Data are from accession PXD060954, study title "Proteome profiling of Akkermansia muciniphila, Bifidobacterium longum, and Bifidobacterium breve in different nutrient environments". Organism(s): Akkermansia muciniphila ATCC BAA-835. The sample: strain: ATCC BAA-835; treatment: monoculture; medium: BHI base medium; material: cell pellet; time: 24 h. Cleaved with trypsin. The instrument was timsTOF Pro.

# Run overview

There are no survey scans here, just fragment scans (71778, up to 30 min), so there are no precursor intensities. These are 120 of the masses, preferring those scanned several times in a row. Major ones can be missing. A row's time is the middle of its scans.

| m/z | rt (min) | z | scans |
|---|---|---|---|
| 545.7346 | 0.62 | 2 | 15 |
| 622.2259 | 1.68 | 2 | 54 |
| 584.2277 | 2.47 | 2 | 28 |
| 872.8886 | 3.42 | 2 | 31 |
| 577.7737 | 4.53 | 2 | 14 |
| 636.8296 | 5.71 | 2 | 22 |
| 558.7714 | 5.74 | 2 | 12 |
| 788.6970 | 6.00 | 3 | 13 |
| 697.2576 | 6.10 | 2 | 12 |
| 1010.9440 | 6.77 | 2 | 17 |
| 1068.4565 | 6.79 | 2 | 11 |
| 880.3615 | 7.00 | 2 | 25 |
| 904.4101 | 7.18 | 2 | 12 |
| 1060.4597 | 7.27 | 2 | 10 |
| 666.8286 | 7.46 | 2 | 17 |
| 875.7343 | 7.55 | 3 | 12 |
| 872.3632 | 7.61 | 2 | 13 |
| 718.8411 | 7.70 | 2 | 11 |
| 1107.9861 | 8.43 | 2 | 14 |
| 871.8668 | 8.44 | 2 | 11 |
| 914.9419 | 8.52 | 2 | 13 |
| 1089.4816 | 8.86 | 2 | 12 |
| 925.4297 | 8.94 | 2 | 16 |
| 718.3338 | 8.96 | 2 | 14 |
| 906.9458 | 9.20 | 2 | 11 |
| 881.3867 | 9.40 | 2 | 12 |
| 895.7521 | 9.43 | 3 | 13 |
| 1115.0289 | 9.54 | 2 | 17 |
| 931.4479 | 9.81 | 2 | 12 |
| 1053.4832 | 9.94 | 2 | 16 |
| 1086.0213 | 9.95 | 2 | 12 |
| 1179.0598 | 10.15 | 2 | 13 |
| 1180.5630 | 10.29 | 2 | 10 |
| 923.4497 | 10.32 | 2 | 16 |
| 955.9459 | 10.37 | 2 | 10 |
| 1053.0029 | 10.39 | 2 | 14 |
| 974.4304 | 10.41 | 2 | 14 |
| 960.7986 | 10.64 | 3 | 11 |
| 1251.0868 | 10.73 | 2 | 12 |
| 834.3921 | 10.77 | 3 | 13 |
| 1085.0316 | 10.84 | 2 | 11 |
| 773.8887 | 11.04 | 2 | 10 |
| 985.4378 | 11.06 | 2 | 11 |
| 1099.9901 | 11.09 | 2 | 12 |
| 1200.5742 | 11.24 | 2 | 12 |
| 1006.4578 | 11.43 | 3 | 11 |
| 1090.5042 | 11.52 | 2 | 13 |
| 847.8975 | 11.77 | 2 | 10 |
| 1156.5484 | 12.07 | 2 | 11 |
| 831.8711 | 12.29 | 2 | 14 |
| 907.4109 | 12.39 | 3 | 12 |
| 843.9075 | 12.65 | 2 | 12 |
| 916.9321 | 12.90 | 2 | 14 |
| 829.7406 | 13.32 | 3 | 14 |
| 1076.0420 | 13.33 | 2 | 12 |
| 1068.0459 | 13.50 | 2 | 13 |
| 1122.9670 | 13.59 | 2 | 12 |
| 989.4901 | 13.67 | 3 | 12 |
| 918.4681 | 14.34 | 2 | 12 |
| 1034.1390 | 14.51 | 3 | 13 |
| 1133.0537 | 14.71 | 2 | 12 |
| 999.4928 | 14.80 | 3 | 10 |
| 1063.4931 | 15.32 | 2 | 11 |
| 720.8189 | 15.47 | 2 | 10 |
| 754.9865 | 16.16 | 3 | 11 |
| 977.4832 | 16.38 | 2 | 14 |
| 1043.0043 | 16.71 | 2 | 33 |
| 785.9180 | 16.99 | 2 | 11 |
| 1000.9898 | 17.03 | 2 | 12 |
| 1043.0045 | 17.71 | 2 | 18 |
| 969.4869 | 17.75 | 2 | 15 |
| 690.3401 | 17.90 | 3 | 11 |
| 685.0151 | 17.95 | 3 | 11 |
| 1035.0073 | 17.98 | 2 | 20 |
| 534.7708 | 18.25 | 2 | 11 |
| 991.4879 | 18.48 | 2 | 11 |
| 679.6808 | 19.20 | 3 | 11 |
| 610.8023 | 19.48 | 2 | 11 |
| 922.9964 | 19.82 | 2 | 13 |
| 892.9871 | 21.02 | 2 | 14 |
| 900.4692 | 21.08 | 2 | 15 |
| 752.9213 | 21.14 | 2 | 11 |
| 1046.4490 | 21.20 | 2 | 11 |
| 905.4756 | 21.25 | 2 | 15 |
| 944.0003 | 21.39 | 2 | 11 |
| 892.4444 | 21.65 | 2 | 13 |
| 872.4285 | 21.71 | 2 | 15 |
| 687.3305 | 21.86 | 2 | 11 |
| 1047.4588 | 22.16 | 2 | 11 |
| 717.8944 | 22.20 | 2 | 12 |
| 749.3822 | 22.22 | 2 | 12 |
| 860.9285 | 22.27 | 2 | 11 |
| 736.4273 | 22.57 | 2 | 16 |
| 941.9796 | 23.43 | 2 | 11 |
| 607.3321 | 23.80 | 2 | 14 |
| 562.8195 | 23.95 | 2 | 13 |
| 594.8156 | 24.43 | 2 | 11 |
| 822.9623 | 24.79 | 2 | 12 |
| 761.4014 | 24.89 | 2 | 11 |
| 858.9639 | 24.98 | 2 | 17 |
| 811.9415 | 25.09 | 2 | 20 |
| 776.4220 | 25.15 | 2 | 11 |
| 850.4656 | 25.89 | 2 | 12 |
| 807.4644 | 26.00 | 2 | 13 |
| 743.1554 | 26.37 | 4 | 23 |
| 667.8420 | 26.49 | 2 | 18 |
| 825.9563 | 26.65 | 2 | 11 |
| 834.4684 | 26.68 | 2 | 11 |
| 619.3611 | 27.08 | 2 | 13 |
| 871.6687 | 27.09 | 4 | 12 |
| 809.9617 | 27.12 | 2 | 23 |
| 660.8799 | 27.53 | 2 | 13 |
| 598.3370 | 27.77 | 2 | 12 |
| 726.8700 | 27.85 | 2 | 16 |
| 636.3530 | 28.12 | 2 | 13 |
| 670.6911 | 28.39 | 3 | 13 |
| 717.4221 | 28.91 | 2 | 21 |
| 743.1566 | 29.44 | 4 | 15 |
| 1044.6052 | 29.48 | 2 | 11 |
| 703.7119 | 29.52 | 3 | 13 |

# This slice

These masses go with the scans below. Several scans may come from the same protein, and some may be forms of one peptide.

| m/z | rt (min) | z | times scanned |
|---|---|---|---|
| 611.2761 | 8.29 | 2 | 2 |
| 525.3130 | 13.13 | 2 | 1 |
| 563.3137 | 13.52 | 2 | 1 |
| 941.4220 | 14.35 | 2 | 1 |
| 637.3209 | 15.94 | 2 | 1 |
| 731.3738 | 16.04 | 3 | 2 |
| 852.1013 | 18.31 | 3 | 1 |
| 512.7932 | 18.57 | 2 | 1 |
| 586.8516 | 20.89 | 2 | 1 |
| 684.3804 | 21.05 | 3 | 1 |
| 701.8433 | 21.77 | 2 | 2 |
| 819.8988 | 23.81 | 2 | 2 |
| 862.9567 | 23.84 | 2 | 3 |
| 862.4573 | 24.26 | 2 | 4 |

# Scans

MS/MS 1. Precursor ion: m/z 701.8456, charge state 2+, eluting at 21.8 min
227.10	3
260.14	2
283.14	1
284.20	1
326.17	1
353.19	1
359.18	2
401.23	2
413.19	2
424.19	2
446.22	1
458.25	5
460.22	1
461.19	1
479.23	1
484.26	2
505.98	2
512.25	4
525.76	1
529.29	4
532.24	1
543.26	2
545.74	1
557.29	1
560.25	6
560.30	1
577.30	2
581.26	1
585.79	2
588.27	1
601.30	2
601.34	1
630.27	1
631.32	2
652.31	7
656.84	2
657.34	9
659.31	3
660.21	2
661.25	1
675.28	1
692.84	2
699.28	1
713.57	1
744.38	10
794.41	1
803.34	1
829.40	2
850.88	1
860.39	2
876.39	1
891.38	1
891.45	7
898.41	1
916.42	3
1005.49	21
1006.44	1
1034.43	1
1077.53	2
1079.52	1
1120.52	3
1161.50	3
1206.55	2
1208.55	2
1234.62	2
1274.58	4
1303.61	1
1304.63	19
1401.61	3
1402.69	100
Candidates:
1. VPEWFSGAAPWR (99%)
Source protein: Uncharacterized protein (Amuc_1579, B2ULL2)
Matched peaks:
| m/z | ion |
|---|---|
| 458.25 | y3 +PWR |
| 529.29 | y4 +A |
| 657.34 | y6 +GA |
| 744.38 | y7 +S |
| 891.45 | y8 +F |
| 446.22 | y8++ |
| 1077.53 | y9 +W |
| 1206.55 | y10 +E |
| 1303.61 | y11 +P |
| 652.31 | y11++ |
| 326.17 | b3 +VPE |
| 512.25 | b4 +W |
| 659.31 | b5 +F |
| 484.26 | a4 |
| 631.32 | a5 |
| 692.84 | parent-H2O++ |
| 1402.69 | parent |

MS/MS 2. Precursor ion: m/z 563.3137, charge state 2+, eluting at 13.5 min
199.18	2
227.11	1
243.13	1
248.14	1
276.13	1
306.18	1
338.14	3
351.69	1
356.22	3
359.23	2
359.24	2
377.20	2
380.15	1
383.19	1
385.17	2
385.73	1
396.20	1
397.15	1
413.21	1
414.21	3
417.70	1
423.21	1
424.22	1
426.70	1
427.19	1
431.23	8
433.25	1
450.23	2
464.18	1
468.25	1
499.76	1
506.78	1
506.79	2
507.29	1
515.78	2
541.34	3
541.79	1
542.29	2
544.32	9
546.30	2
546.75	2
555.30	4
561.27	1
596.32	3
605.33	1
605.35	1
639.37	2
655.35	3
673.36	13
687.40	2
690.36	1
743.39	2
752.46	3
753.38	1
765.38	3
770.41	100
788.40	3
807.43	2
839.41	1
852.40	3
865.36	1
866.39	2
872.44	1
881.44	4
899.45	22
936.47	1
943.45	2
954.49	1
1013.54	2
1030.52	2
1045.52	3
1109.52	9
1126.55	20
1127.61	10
Candidates:
1. LLEPEIQQR (99%)
Source protein: histidine kinase (Amuc_0311, B2UMU7)
Matched peaks:
| m/z | ion |
|---|---|
| 431.23 | y3 +QQR |
| 544.32 | y4 +I |
| 673.36 | y5 +E |
| 770.41 | y6 +P |
| 899.45 | y7 +E |
| 450.23 | y7++ |
| 506.78 | y8++ +L |
| 356.22 | b3 +LLE |
| 414.21 | y3-NH3 |
| 655.35 | y5-H2O |
| 753.38 | y6-NH3 |
| 377.20 | y6-NH3++ |
| 881.44 | y7-H2O |
| 199.18 | a2 |
| 243.13 | int LE |

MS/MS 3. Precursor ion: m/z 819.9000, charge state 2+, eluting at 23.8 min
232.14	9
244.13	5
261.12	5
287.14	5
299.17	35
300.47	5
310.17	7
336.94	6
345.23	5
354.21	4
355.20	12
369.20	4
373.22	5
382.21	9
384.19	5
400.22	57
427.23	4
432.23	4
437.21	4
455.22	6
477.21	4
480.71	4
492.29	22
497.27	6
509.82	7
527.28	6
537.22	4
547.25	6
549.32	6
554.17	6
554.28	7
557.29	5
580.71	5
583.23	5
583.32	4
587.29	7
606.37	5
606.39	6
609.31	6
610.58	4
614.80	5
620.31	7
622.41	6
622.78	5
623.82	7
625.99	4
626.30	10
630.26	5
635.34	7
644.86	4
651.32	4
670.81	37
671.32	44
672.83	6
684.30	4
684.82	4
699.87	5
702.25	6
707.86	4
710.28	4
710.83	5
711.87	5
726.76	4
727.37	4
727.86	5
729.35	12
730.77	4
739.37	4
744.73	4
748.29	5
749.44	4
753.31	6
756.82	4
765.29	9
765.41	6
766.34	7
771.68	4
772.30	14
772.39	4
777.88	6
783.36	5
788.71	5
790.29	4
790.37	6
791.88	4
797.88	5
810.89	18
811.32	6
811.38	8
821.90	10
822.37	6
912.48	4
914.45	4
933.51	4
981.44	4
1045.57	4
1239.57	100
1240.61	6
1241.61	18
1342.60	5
Candidates:
1. GQITPDDFC[Carbamidomethyl]IFLGR (99%)
Source protein: histidine kinase (Amuc_0311, B2UMU7)
Matched peaks:
| m/z | ion |
|---|---|
| 232.14 | y2 +GR |
| 345.23 | y3 +L |
| 492.29 | y4 +F |
| 765.41 | y6 +C[Carbamidomethyl]I |
| 912.48 | y7 +F |
| 1239.57 | y10 +PDD |
| 670.81 | y11++ +T |
| 727.37 | y12++ +I |
| 299.17 | b3 +GQI |
| 400.22 | b4 +T |
| 497.27 | b5 +P |
| 382.21 | b4-H2O |
| 810.89 | parent-H2O++ |
| 811.38 | parent-NH3++ |
| 671.32 | y11++ 13C |

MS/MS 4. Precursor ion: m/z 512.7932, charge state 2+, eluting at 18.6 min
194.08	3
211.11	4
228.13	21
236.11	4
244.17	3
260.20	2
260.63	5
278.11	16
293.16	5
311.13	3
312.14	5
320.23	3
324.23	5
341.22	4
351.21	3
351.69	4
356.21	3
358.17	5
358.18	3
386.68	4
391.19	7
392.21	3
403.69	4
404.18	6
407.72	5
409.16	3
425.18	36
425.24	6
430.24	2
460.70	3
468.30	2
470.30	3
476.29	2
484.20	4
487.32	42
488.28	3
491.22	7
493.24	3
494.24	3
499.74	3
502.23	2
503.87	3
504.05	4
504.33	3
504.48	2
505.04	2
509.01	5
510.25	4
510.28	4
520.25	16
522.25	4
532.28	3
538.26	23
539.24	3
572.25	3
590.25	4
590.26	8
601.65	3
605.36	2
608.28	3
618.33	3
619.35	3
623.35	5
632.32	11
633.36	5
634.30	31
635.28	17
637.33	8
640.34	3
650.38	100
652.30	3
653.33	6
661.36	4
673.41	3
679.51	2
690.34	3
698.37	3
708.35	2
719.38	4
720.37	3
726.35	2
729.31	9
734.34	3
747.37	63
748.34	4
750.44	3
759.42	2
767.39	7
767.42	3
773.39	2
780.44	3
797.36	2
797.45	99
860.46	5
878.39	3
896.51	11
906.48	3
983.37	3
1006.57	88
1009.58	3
Candidates:
1. QVFYNLIK (99%)
Source protein: histidine kinase (Amuc_0311, B2UMU7)
Matched peaks:
| m/z | ion |
|---|---|
| 260.20 | y2 +IK |
| 487.32 | y4 +NL |
| 244.17 | y4++ |
| 650.38 | y5 +Y |
| 797.45 | y6 +F |
| 896.51 | y7 +V |
| 228.13 | b2 +QV |
| 538.26 | b4 +FY |
| 652.30 | b5 +N |
| 470.30 | y4-NH3 |
| 633.36 | y5-NH3 |
| 780.44 | y6-NH3 |
| 211.11 | b2-NH3 |
| 358.18 | b3-NH3 |
| 520.25 | b4-H2O |
| 634.30 | b5-H2O |
| 635.28 | b5-NH3 |
| 747.37 | b6-H2O |
| 860.46 | b7-H2O |
| 278.11 | int YN |
| 341.22 | int NLI |
| 425.18 | int FYN |

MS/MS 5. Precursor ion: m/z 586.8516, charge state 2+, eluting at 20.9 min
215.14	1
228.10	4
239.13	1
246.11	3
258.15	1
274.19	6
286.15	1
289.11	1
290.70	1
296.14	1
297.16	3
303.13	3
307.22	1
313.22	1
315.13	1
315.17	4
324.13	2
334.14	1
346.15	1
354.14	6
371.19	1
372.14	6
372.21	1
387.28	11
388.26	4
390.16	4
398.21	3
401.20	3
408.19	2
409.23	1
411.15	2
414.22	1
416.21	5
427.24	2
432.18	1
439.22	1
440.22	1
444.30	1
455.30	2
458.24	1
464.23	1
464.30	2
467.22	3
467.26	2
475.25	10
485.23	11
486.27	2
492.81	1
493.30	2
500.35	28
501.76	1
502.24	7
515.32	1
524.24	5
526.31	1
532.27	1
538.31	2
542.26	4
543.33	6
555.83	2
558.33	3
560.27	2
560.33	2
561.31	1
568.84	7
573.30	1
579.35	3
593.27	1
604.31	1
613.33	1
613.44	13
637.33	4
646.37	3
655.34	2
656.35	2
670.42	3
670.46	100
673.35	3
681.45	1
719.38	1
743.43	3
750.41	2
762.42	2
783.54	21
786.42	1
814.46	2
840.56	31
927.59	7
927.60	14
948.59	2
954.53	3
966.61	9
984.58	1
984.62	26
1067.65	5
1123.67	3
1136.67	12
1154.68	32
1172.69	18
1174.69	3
Candidates:
1. STGSGLGLLIVR (99%)
Source protein: histidine kinase (Amuc_0311, B2UMU7)
Matched peaks:
| m/z | ion |
|---|---|
| 274.19 | y2 +VR |
| 500.35 | y4 +LI |
| 613.44 | y5 +L |
| 670.46 | y6 +G |
| 783.54 | y7 +L |
| 840.56 | y8 +G |
| 927.60 | y9 +S |
| 464.30 | y9++ |
| 984.62 | y10 +G |
| 492.81 | y10++ |
| 543.33 | y11++ +T |
| 246.11 | b3 +STG |
| 390.16 | b5 +SG |
| 560.27 | b7 +LG |
| 673.35 | b8 +L |
| 786.42 | b9 +L |
| 455.30 | y9-H2O++ |
| 966.61 | y10-H2O |
| 1067.65 | y11-H2O |
| 228.10 | b3-H2O |
| 315.13 | b4-H2O |
| 372.14 | b5-H2O |
| 485.23 | b6-H2O |
| 542.26 | b7-H2O |
| 655.34 | b8-H2O |
| 532.27 | a7 |
| 1172.69 | parent |
| 303.13 | int TGSG |
| 315.17 | int GSGL |

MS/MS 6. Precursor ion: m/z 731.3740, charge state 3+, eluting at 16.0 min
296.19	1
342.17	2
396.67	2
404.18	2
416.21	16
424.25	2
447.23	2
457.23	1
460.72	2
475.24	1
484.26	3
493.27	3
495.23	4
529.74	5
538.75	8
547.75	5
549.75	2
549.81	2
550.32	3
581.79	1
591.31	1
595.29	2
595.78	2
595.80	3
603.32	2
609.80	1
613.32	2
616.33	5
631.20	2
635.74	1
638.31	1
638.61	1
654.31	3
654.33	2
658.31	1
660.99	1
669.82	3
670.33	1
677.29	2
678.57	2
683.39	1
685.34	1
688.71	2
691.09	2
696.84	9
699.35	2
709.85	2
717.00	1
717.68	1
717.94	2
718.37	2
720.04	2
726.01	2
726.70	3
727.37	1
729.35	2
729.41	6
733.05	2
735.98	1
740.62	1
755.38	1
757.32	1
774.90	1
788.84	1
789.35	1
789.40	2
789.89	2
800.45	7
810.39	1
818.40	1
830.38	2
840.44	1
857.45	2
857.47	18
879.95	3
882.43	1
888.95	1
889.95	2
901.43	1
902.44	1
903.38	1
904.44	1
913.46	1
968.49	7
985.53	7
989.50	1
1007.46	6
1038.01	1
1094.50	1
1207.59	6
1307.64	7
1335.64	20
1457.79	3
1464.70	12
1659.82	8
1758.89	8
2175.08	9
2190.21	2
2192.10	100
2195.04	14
Candidates:
1. MNLHSHSISSLQGALTVPGDK (99%)
Source protein: 3-phosphoshikimate 1-carboxyvinyltransferase (aroA, B2UN97)
Matched peaks:
| m/z | ion |
|---|---|
| 416.21 | y4 |
| 616.33 | y6 +TV |
| 729.41 | y7 +L |
| 800.45 | y8 +A |
| 857.47 | y9 +G |
| 985.53 | y10 +Q |
| 493.27 | y10++ |
| 549.81 | y11++ +L |
| 404.18 | b7++ |
| 460.72 | b8++ +I |
| 1007.46 | b9 +S |
| 1094.50 | b10 +S |
| 547.75 | b10++ |
| 1207.59 | b11 +L |
| 1335.64 | b12 +Q |
| 696.84 | b13++ +G |
| 888.95 | b17++ |
| 840.44 | y9-NH3 |
| 968.49 | y10-NH3 |
| 484.26 | y10-H2O++ |
| 789.35 | b7-H2O |
| 902.44 | b8-H2O |
| 495.23 | b9-H2O++ |
| 538.75 | b10-H2O++ |
| 595.29 | b11-H2O++ |
| 595.78 | b11-NH3++ |
| 1659.82 | b16-H2O |
| 1758.89 | b17-H2O |
| 879.95 | b17-H2O++ |
| 2192.10 | parent |
| 475.24 | int LHSH |

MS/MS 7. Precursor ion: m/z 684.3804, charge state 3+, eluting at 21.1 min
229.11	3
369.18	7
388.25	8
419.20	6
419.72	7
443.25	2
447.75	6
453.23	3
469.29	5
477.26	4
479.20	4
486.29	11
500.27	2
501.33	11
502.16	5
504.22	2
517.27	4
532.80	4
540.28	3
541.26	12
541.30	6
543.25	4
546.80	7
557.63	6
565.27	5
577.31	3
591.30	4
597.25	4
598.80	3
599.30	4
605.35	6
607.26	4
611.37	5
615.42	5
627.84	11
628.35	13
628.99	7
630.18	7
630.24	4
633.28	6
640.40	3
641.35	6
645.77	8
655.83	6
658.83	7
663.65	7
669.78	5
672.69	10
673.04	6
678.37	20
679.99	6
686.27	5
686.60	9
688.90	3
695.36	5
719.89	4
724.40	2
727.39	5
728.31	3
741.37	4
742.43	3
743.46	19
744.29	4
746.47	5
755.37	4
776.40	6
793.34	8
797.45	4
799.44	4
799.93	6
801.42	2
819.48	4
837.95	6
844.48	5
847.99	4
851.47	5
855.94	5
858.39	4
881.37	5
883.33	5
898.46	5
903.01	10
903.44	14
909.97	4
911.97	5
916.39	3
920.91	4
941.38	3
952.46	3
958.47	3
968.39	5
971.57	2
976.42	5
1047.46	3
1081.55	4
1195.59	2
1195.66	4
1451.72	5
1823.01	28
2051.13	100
Candidates:
1. VEELKPTPEGDLEILLQK (98%)
Source protein: Beta-lactoglobulin (LGB, P02754, Bos taurus), a common contaminant
Matched peaks:
| m/z | ion |
|---|---|
| 388.25 | y3 +LQK |
| 501.33 | y4 +L |
| 743.46 | y6 +EI |
| 971.57 | y8 +DL |
| 486.29 | y8++ |
| 627.84 | y11++ +PEG |
| 678.37 | y12++ +T |
| 1823.01 | y16 |
| 229.11 | b2 +VE |
| 797.45 | b7 |
| 447.75 | b8++ +P |
| 1195.59 | b11 +EGD |
| 903.01 | y16-H2O++ |
| 453.23 | b4-H2O |
| 500.27 | int EELK |

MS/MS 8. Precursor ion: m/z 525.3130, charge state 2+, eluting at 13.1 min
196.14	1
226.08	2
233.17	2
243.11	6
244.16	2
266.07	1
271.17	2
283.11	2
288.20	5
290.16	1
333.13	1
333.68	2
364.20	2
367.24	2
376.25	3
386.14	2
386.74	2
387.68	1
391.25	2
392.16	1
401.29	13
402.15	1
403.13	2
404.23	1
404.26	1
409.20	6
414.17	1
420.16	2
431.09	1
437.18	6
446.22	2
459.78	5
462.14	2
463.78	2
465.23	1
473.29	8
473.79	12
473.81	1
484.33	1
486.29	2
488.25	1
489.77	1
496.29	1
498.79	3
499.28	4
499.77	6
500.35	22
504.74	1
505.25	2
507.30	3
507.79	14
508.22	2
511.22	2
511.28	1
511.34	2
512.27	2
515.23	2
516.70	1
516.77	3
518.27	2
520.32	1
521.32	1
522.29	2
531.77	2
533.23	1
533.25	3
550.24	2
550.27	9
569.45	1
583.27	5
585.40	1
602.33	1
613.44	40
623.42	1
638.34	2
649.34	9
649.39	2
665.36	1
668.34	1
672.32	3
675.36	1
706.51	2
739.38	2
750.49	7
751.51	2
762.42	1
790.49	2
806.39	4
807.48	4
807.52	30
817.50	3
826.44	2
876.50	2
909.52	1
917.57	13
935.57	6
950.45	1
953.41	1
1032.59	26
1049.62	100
Candidates:
1. NQGHLVLIR (99%)
Source protein: histidine kinase (Amuc_0311, B2UMU7)
Matched peaks:
| m/z | ion |
|---|---|
| 288.20 | y2 +IR |
| 401.29 | y3 +L |
| 500.35 | y4 +V |
| 613.44 | y5 +L |
| 750.49 | y6 +H |
| 807.52 | y7 +G |
| 404.26 | y7++ |
| 935.57 | y8 +Q |
| 243.11 | b2 +NQ |
| 437.18 | b4 +GH |
| 550.27 | b5 +L |
| 649.34 | b6 +V |
| 762.42 | b7 +L |
| 271.17 | y2-NH3 |
| 367.24 | y6-NH3++ |
| 790.49 | y7-NH3 |
| 459.78 | y8-NH3++ |
| 226.08 | b2-NH3 |
| 420.16 | b4-NH3 |
| 533.25 | b5-NH3 |
| 409.20 | a4 |
| 1049.62 | parent |

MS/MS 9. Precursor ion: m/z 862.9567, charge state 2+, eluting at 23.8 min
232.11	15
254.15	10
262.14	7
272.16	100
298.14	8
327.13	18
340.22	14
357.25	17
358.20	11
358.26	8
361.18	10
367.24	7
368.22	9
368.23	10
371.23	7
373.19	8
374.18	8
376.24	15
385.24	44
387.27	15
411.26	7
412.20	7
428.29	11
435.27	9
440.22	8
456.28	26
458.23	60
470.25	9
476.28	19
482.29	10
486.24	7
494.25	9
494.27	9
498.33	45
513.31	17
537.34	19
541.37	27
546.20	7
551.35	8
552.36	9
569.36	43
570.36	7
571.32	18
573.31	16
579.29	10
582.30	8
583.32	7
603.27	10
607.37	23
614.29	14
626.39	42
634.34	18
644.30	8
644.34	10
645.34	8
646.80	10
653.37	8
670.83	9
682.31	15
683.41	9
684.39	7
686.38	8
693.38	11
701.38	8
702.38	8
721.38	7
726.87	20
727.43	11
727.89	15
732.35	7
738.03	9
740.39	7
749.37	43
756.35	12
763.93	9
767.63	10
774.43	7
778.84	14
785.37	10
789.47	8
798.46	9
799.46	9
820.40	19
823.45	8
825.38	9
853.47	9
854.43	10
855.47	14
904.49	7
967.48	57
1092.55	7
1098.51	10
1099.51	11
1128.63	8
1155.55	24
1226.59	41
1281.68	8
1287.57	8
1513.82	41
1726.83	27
Candidates:
1. SAILLAGMFADGTTTVR as its M+1 isotope (99%)
Source protein: 3-phosphoshikimate 1-carboxyvinyltransferase (aroA, B2UN97)
Matched peaks:
| m/z | ion |
|---|---|
| 476.28 | y4 |
| 634.34 | y6 +GT |
| 749.37 | y7 +D |
| 820.40 | y8 +A |
| 967.48 | y9 +F |
| 1098.51 | y10 +M |
| 1155.55 | y11 +G |
| 1226.59 | y12 +A |
| 726.87 | y14++ +LL |
| 272.16 | b3 +SAI |
| 385.24 | b4 +L |
| 498.33 | b5 +L |
| 569.36 | b6 +A |
| 626.39 | b7 +G |
| 904.49 | b9 +MF |
| 358.20 | y3-NH3 |
| 732.35 | y7-NH3 |
| 774.43 | y15-H2O++ |
| 254.15 | b3-H2O |
| 551.35 | b6-H2O |
| 357.25 | a4 |
| 541.37 | a6 |
| 853.47 | parent-H2O++ |
| 373.19 | int LAGM |
| 552.36 | b6-H2O 13C |
| 1099.51 | y10 13C |

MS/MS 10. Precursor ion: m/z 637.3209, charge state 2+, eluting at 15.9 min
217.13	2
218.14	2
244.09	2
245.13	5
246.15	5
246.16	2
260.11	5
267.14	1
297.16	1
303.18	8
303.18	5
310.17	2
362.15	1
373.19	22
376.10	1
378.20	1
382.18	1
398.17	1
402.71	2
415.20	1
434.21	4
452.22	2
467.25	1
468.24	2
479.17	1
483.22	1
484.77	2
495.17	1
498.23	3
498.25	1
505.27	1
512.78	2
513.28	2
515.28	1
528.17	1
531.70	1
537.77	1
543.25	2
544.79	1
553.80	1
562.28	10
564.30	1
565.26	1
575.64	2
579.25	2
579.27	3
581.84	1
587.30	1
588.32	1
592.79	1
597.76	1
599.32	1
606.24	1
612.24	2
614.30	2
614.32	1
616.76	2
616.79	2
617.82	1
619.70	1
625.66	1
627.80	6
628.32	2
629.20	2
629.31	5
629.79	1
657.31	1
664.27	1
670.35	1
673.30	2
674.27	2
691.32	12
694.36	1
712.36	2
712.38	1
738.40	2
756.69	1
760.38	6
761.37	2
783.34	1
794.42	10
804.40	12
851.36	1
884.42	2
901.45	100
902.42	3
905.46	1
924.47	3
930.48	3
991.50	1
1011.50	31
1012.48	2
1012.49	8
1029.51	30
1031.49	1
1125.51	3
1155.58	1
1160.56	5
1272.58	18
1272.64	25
Candidates:
1. IMQPLEQMGAR (99%)
Source protein: 3-phosphoshikimate 1-carboxyvinyltransferase (aroA, B2UN97)
Matched peaks:
| m/z | ion |
|---|---|
| 246.15 | y2 +AR |
| 303.18 | y3 +G |
| 434.21 | y4 +M |
| 562.28 | y5 +Q |
| 691.32 | y6 +E |
| 804.40 | y7 +L |
| 402.71 | y7++ |
| 901.45 | y8 +P |
| 1029.51 | y9 +Q |
| 1160.56 | y10 +M |
| 245.13 | b2 +IM |
| 373.19 | b3 +Q |
| 712.38 | b6 +PLE |
| 673.30 | y6-H2O |
| 884.42 | y8-NH3 |
| 1011.50 | y9-H2O |
| 1012.48 | y9-NH3 |
| 694.36 | b6-H2O |
| 217.13 | a2 |
| 628.32 | parent-H2O++ |
| 260.11 | int MQ |
| 468.24 | int QPLE |

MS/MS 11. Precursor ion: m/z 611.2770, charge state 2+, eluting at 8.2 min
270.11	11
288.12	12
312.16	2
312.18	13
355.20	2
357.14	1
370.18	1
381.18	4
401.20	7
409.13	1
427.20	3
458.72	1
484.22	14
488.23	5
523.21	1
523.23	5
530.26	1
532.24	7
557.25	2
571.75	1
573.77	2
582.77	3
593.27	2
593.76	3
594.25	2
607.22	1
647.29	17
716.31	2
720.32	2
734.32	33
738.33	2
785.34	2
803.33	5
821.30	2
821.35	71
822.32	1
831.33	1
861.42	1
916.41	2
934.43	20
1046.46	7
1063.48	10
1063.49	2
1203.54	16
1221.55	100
Candidates:
1. GTELSSYGDHR (99%)
Source protein: 3-phosphoshikimate 1-carboxyvinyltransferase (aroA, B2UN97)
Matched peaks:
| m/z | ion |
|---|---|
| 312.18 | y2 +HR |
| 427.20 | y3 +D |
| 484.22 | y4 +G |
| 647.29 | y5 +Y |
| 734.32 | y6 +S |
| 821.35 | y7 +S |
| 934.43 | y8 +L |
| 1063.48 | y9 +E |
| 532.24 | y9++ |
| 582.77 | y10++ +T |
| 288.12 | b3 +GTE |
| 401.20 | b4 +L |
| 488.23 | b5 +S |
| 738.33 | b7 +SY |
| 716.31 | y6-H2O |
| 458.72 | y8-H2O++ |
| 1046.46 | y9-NH3 |
| 523.23 | y9-H2O++ |
| 573.77 | y10-H2O++ |
| 270.11 | b3-H2O |
| 557.25 | b6-H2O |
| 720.32 | b7-H2O |
| 1221.55 | parent |

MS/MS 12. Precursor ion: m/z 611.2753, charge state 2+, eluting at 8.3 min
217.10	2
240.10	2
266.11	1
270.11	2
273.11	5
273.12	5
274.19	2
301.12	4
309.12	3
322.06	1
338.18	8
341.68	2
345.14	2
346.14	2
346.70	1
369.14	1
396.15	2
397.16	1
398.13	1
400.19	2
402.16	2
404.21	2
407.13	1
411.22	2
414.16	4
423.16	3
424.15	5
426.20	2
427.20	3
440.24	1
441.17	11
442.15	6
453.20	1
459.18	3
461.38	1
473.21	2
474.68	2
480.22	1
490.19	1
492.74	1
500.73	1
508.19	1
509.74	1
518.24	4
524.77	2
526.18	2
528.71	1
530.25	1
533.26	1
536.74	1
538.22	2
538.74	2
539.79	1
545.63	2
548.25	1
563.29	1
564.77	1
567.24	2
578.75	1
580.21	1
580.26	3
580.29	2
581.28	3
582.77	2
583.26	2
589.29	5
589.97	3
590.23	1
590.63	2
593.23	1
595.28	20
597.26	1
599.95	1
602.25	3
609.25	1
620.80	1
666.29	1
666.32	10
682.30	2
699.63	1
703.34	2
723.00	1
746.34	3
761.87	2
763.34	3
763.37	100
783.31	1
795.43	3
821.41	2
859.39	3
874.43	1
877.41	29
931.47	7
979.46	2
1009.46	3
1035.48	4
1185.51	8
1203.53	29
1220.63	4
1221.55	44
Candidates:
1. GEGTNPAEQYR (99%)
Source protein: Uncharacterized protein (Amuc_1579, B2ULL2)
Matched peaks:
| m/z | ion |
|---|---|
| 338.18 | y2 +YR |
| 595.28 | y4 +EQ |
| 666.32 | y5 +A |
| 763.37 | y6 +P |
| 877.41 | y7 +N |
| 1035.48 | y9 +GT |
| 518.24 | y9++ |
| 582.77 | y10++ +E |
| 345.14 | b4 |
| 459.18 | b5 +N |
| 746.34 | y6-NH3 |
| 859.39 | y7-H2O |
| 509.74 | y9-NH3++ |
| 441.17 | b5-H2O |
| 442.15 | b5-NH3 |
| 538.22 | b6-H2O |
| 1221.55 | parent |
| 402.16 | int EGTN |
| 426.20 | int PAEQ |

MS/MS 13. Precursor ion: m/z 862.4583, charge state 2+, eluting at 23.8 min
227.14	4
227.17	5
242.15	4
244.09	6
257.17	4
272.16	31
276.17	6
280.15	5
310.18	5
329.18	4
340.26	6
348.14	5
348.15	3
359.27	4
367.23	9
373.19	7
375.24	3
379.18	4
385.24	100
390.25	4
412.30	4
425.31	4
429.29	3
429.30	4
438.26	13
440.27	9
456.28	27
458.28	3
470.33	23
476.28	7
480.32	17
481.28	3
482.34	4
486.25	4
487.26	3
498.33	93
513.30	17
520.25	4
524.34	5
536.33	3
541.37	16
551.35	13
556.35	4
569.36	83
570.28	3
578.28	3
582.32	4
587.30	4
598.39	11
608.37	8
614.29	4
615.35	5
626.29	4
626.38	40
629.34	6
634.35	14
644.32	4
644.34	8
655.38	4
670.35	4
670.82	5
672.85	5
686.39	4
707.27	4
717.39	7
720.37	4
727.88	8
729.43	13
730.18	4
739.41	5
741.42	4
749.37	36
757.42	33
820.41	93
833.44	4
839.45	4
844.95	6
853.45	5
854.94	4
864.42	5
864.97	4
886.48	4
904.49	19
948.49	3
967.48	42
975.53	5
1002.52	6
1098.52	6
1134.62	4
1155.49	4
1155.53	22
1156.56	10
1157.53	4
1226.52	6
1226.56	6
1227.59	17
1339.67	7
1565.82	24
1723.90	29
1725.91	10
Candidates:
1. SAILLAGMFADGTTTVR (99%)
Source protein: 3-phosphoshikimate 1-carboxyvinyltransferase (aroA, B2UN97)
Matched peaks:
| m/z | ion |
|---|---|
| 375.24 | y3 +TVR |
| 476.28 | y4 +T |
| 634.35 | y6 +GT |
| 749.37 | y7 +D |
| 820.41 | y8 +A |
| 967.48 | y9 +F |
| 1098.52 | y10 +M |
| 1155.53 | y11 +G |
| 578.28 | y11++ |
| 1226.56 | y12 +A |
| 1339.67 | y13 +L |
| 670.35 | y13++ |
| 1565.82 | y15 +IL |
| 272.16 | b3 +SAI |
| 385.24 | b4 +L |
| 498.33 | b5 +L |
| 569.36 | b6 +A |
| 626.38 | b7 +G |
| 757.42 | b8 +M |
| 904.49 | b9 +F |
| 975.53 | b10 +A |
| 367.23 | b4-H2O |
| 480.32 | b5-H2O |
| 551.35 | b6-H2O |
| 608.37 | b7-H2O |
| 739.41 | b8-H2O |
| 886.48 | b9-H2O |
| 470.33 | a5 |
| 541.37 | a6 |
| 598.39 | a7 |
| 729.43 | a8 |
| 853.45 | parent-H2O++ |
| 1723.90 | parent |
| 242.15 | int LAG |
| 244.09 | int ADG |
| 340.26 | int ILL |
| 373.19 | int LAGM |

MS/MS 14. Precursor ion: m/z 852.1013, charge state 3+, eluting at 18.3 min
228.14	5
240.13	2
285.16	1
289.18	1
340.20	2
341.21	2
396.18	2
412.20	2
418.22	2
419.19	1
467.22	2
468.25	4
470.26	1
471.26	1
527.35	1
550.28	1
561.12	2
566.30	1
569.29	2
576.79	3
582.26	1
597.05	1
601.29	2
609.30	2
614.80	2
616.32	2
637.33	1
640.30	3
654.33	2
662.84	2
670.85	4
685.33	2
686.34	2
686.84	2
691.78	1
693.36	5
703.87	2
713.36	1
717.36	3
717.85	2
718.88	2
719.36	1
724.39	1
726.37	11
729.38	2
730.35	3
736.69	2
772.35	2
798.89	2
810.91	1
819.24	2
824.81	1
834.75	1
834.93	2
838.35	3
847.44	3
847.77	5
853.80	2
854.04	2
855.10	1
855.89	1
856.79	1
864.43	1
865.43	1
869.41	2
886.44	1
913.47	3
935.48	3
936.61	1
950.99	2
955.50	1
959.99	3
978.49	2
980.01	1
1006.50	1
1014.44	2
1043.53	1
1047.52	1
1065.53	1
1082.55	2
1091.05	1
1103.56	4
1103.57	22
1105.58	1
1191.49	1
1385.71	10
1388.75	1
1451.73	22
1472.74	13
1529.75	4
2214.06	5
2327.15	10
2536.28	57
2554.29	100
Candidates:
1. QVLEEMRPVSPGQPAAVEFAEAAK (99%)
Source protein: Uncharacterized protein (Amuc_1579, B2ULL2)
Matched peaks:
| m/z | ion |
|---|---|
| 289.18 | y3 +AAK |
| 418.22 | y4 +E |
| 935.48 | y9 |
| 468.25 | y9++ |
| 1103.57 | y11 +PA |
| 616.32 | y12++ +Q |
| 1385.71 | y14 +PG |
| 693.36 | y14++ |
| 1472.74 | y15 +S |
| 834.93 | y17++ +PV |
| 978.49 | y19++ +MR |
| 2214.06 | y21 +EE |
| 2327.15 | y22 +L |
| 228.14 | b2 +QV |
| 341.21 | b3 +L |
| 470.26 | b4 +E |
| 730.35 | b6 +EM |
| 886.44 | b7 +R |
| 1082.55 | b9 +PV |
| 1451.73 | b13 |
| 726.37 | b13++ |
| 959.99 | b18++ |
| 471.26 | y5-H2O |
| 869.41 | b7-NH3 |
| 1065.53 | b9-NH3 |
| 576.79 | b10-NH3++ |
| 717.36 | b13-H2O++ |
| 717.85 | b13-NH3++ |
| 950.99 | b18-H2O++ |
| 2554.29 | parent |
| 240.13 | int PAA |
| 419.19 | int FAEA |

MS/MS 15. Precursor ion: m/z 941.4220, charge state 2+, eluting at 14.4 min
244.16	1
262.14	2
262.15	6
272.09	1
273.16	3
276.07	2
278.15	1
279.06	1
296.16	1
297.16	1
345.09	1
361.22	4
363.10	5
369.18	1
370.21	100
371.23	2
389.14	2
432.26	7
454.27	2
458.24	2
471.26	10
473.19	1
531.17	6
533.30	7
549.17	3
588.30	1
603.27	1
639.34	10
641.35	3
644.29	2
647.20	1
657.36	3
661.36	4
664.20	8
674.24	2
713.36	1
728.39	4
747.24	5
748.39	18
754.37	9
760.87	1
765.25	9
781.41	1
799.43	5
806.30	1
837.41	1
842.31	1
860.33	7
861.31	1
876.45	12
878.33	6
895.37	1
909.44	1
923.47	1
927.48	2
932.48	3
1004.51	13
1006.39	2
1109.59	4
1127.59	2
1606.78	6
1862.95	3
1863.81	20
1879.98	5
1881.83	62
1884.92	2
Candidates:
1. DC[Carbamidomethyl]SWDTIQQSQTAVSR (99%)
Source protein: histidine kinase (Amuc_0311, B2UMU7)
Matched peaks:
| m/z | ion |
|---|---|
| 262.15 | y2 +SR |
| 361.22 | y3 +V |
| 432.26 | y4 +A |
| 533.30 | y5 +T |
| 661.36 | y6 +Q |
| 748.39 | y7 +S |
| 876.45 | y8 +Q |
| 1004.51 | y9 +Q |
| 1606.78 | y14 |
| 363.10 | b3 +DC[Carbamidomethyl]S |
| 549.17 | b4 +W |
| 664.20 | b5 +D |
| 765.25 | b6 +T |
| 878.33 | b7 +I |
| 1006.39 | b8 +Q |
| 345.09 | b3-H2O |
| 531.17 | b4-H2O |
| 747.24 | b6-H2O |
| 1881.83 | parent |
| 370.21 | int IQQ |
| 389.14 | int SWD |
| 471.26 | int TIQQ |

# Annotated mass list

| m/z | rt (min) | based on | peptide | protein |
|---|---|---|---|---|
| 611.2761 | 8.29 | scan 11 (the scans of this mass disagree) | GTELSSYGDHR | aroA |
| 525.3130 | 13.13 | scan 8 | NQGHLVLIR | histidine kinase (B2UMU7) |
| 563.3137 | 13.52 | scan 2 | LLEPEIQQR | histidine kinase (B2UMU7) |
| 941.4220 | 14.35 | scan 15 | DC[Carbamidomethyl]SWDTIQQSQTAVSR | histidine kinase (B2UMU7) |
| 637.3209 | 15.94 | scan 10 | IMQPLEQMGAR | aroA |
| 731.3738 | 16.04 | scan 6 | MNLHSHSISSLQGALTVPGDK | aroA |
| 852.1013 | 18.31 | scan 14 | QVLEEMRPVSPGQPAAVEFAEAAK | Uncharacterized protein (B2ULL2) |
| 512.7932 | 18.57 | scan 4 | QVFYNLIK | histidine kinase (B2UMU7) |
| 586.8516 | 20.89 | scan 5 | STGSGLGLLIVR | histidine kinase (B2UMU7) |
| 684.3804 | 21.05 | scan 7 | VEELKPTPEGDLEILLQK | LGB of Bos taurus, a contaminant |
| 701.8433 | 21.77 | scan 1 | VPEWFSGAAPWR | Uncharacterized protein (B2ULL2) |
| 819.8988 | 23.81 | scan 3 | GQITPDDFC[Carbamidomethyl]IFLGR | histidine kinase (B2UMU7) |
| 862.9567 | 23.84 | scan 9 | SAILLAGMFADGTTTVR as its M+1 isotope | aroA |
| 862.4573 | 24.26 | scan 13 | SAILLAGMFADGTTTVR | aroA |

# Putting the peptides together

- Scans 1, 12 and 14: 3 peptides of Uncharacterized protein (Amuc_1579, B2ULL2). These scans cover residues 119-130, 211-221 and 229-252 of its 286 residues.
- Scans 2, 3, 4, 5, 8 and 15: 6 peptides of histidine kinase (Amuc_0311, B2UMU7). These scans cover residues 71-100, 123-131, 239-247, 271-278 and 330-341 of its 383 residues.
- Scans 6, 9, 10, 11 and 13: 4 peptides of 3-phosphoshikimate 1-carboxyvinyltransferase (aroA, B2UN97). These scans cover residues 1-21, 132-142, 178-194 and 386-396 of its 435 residues.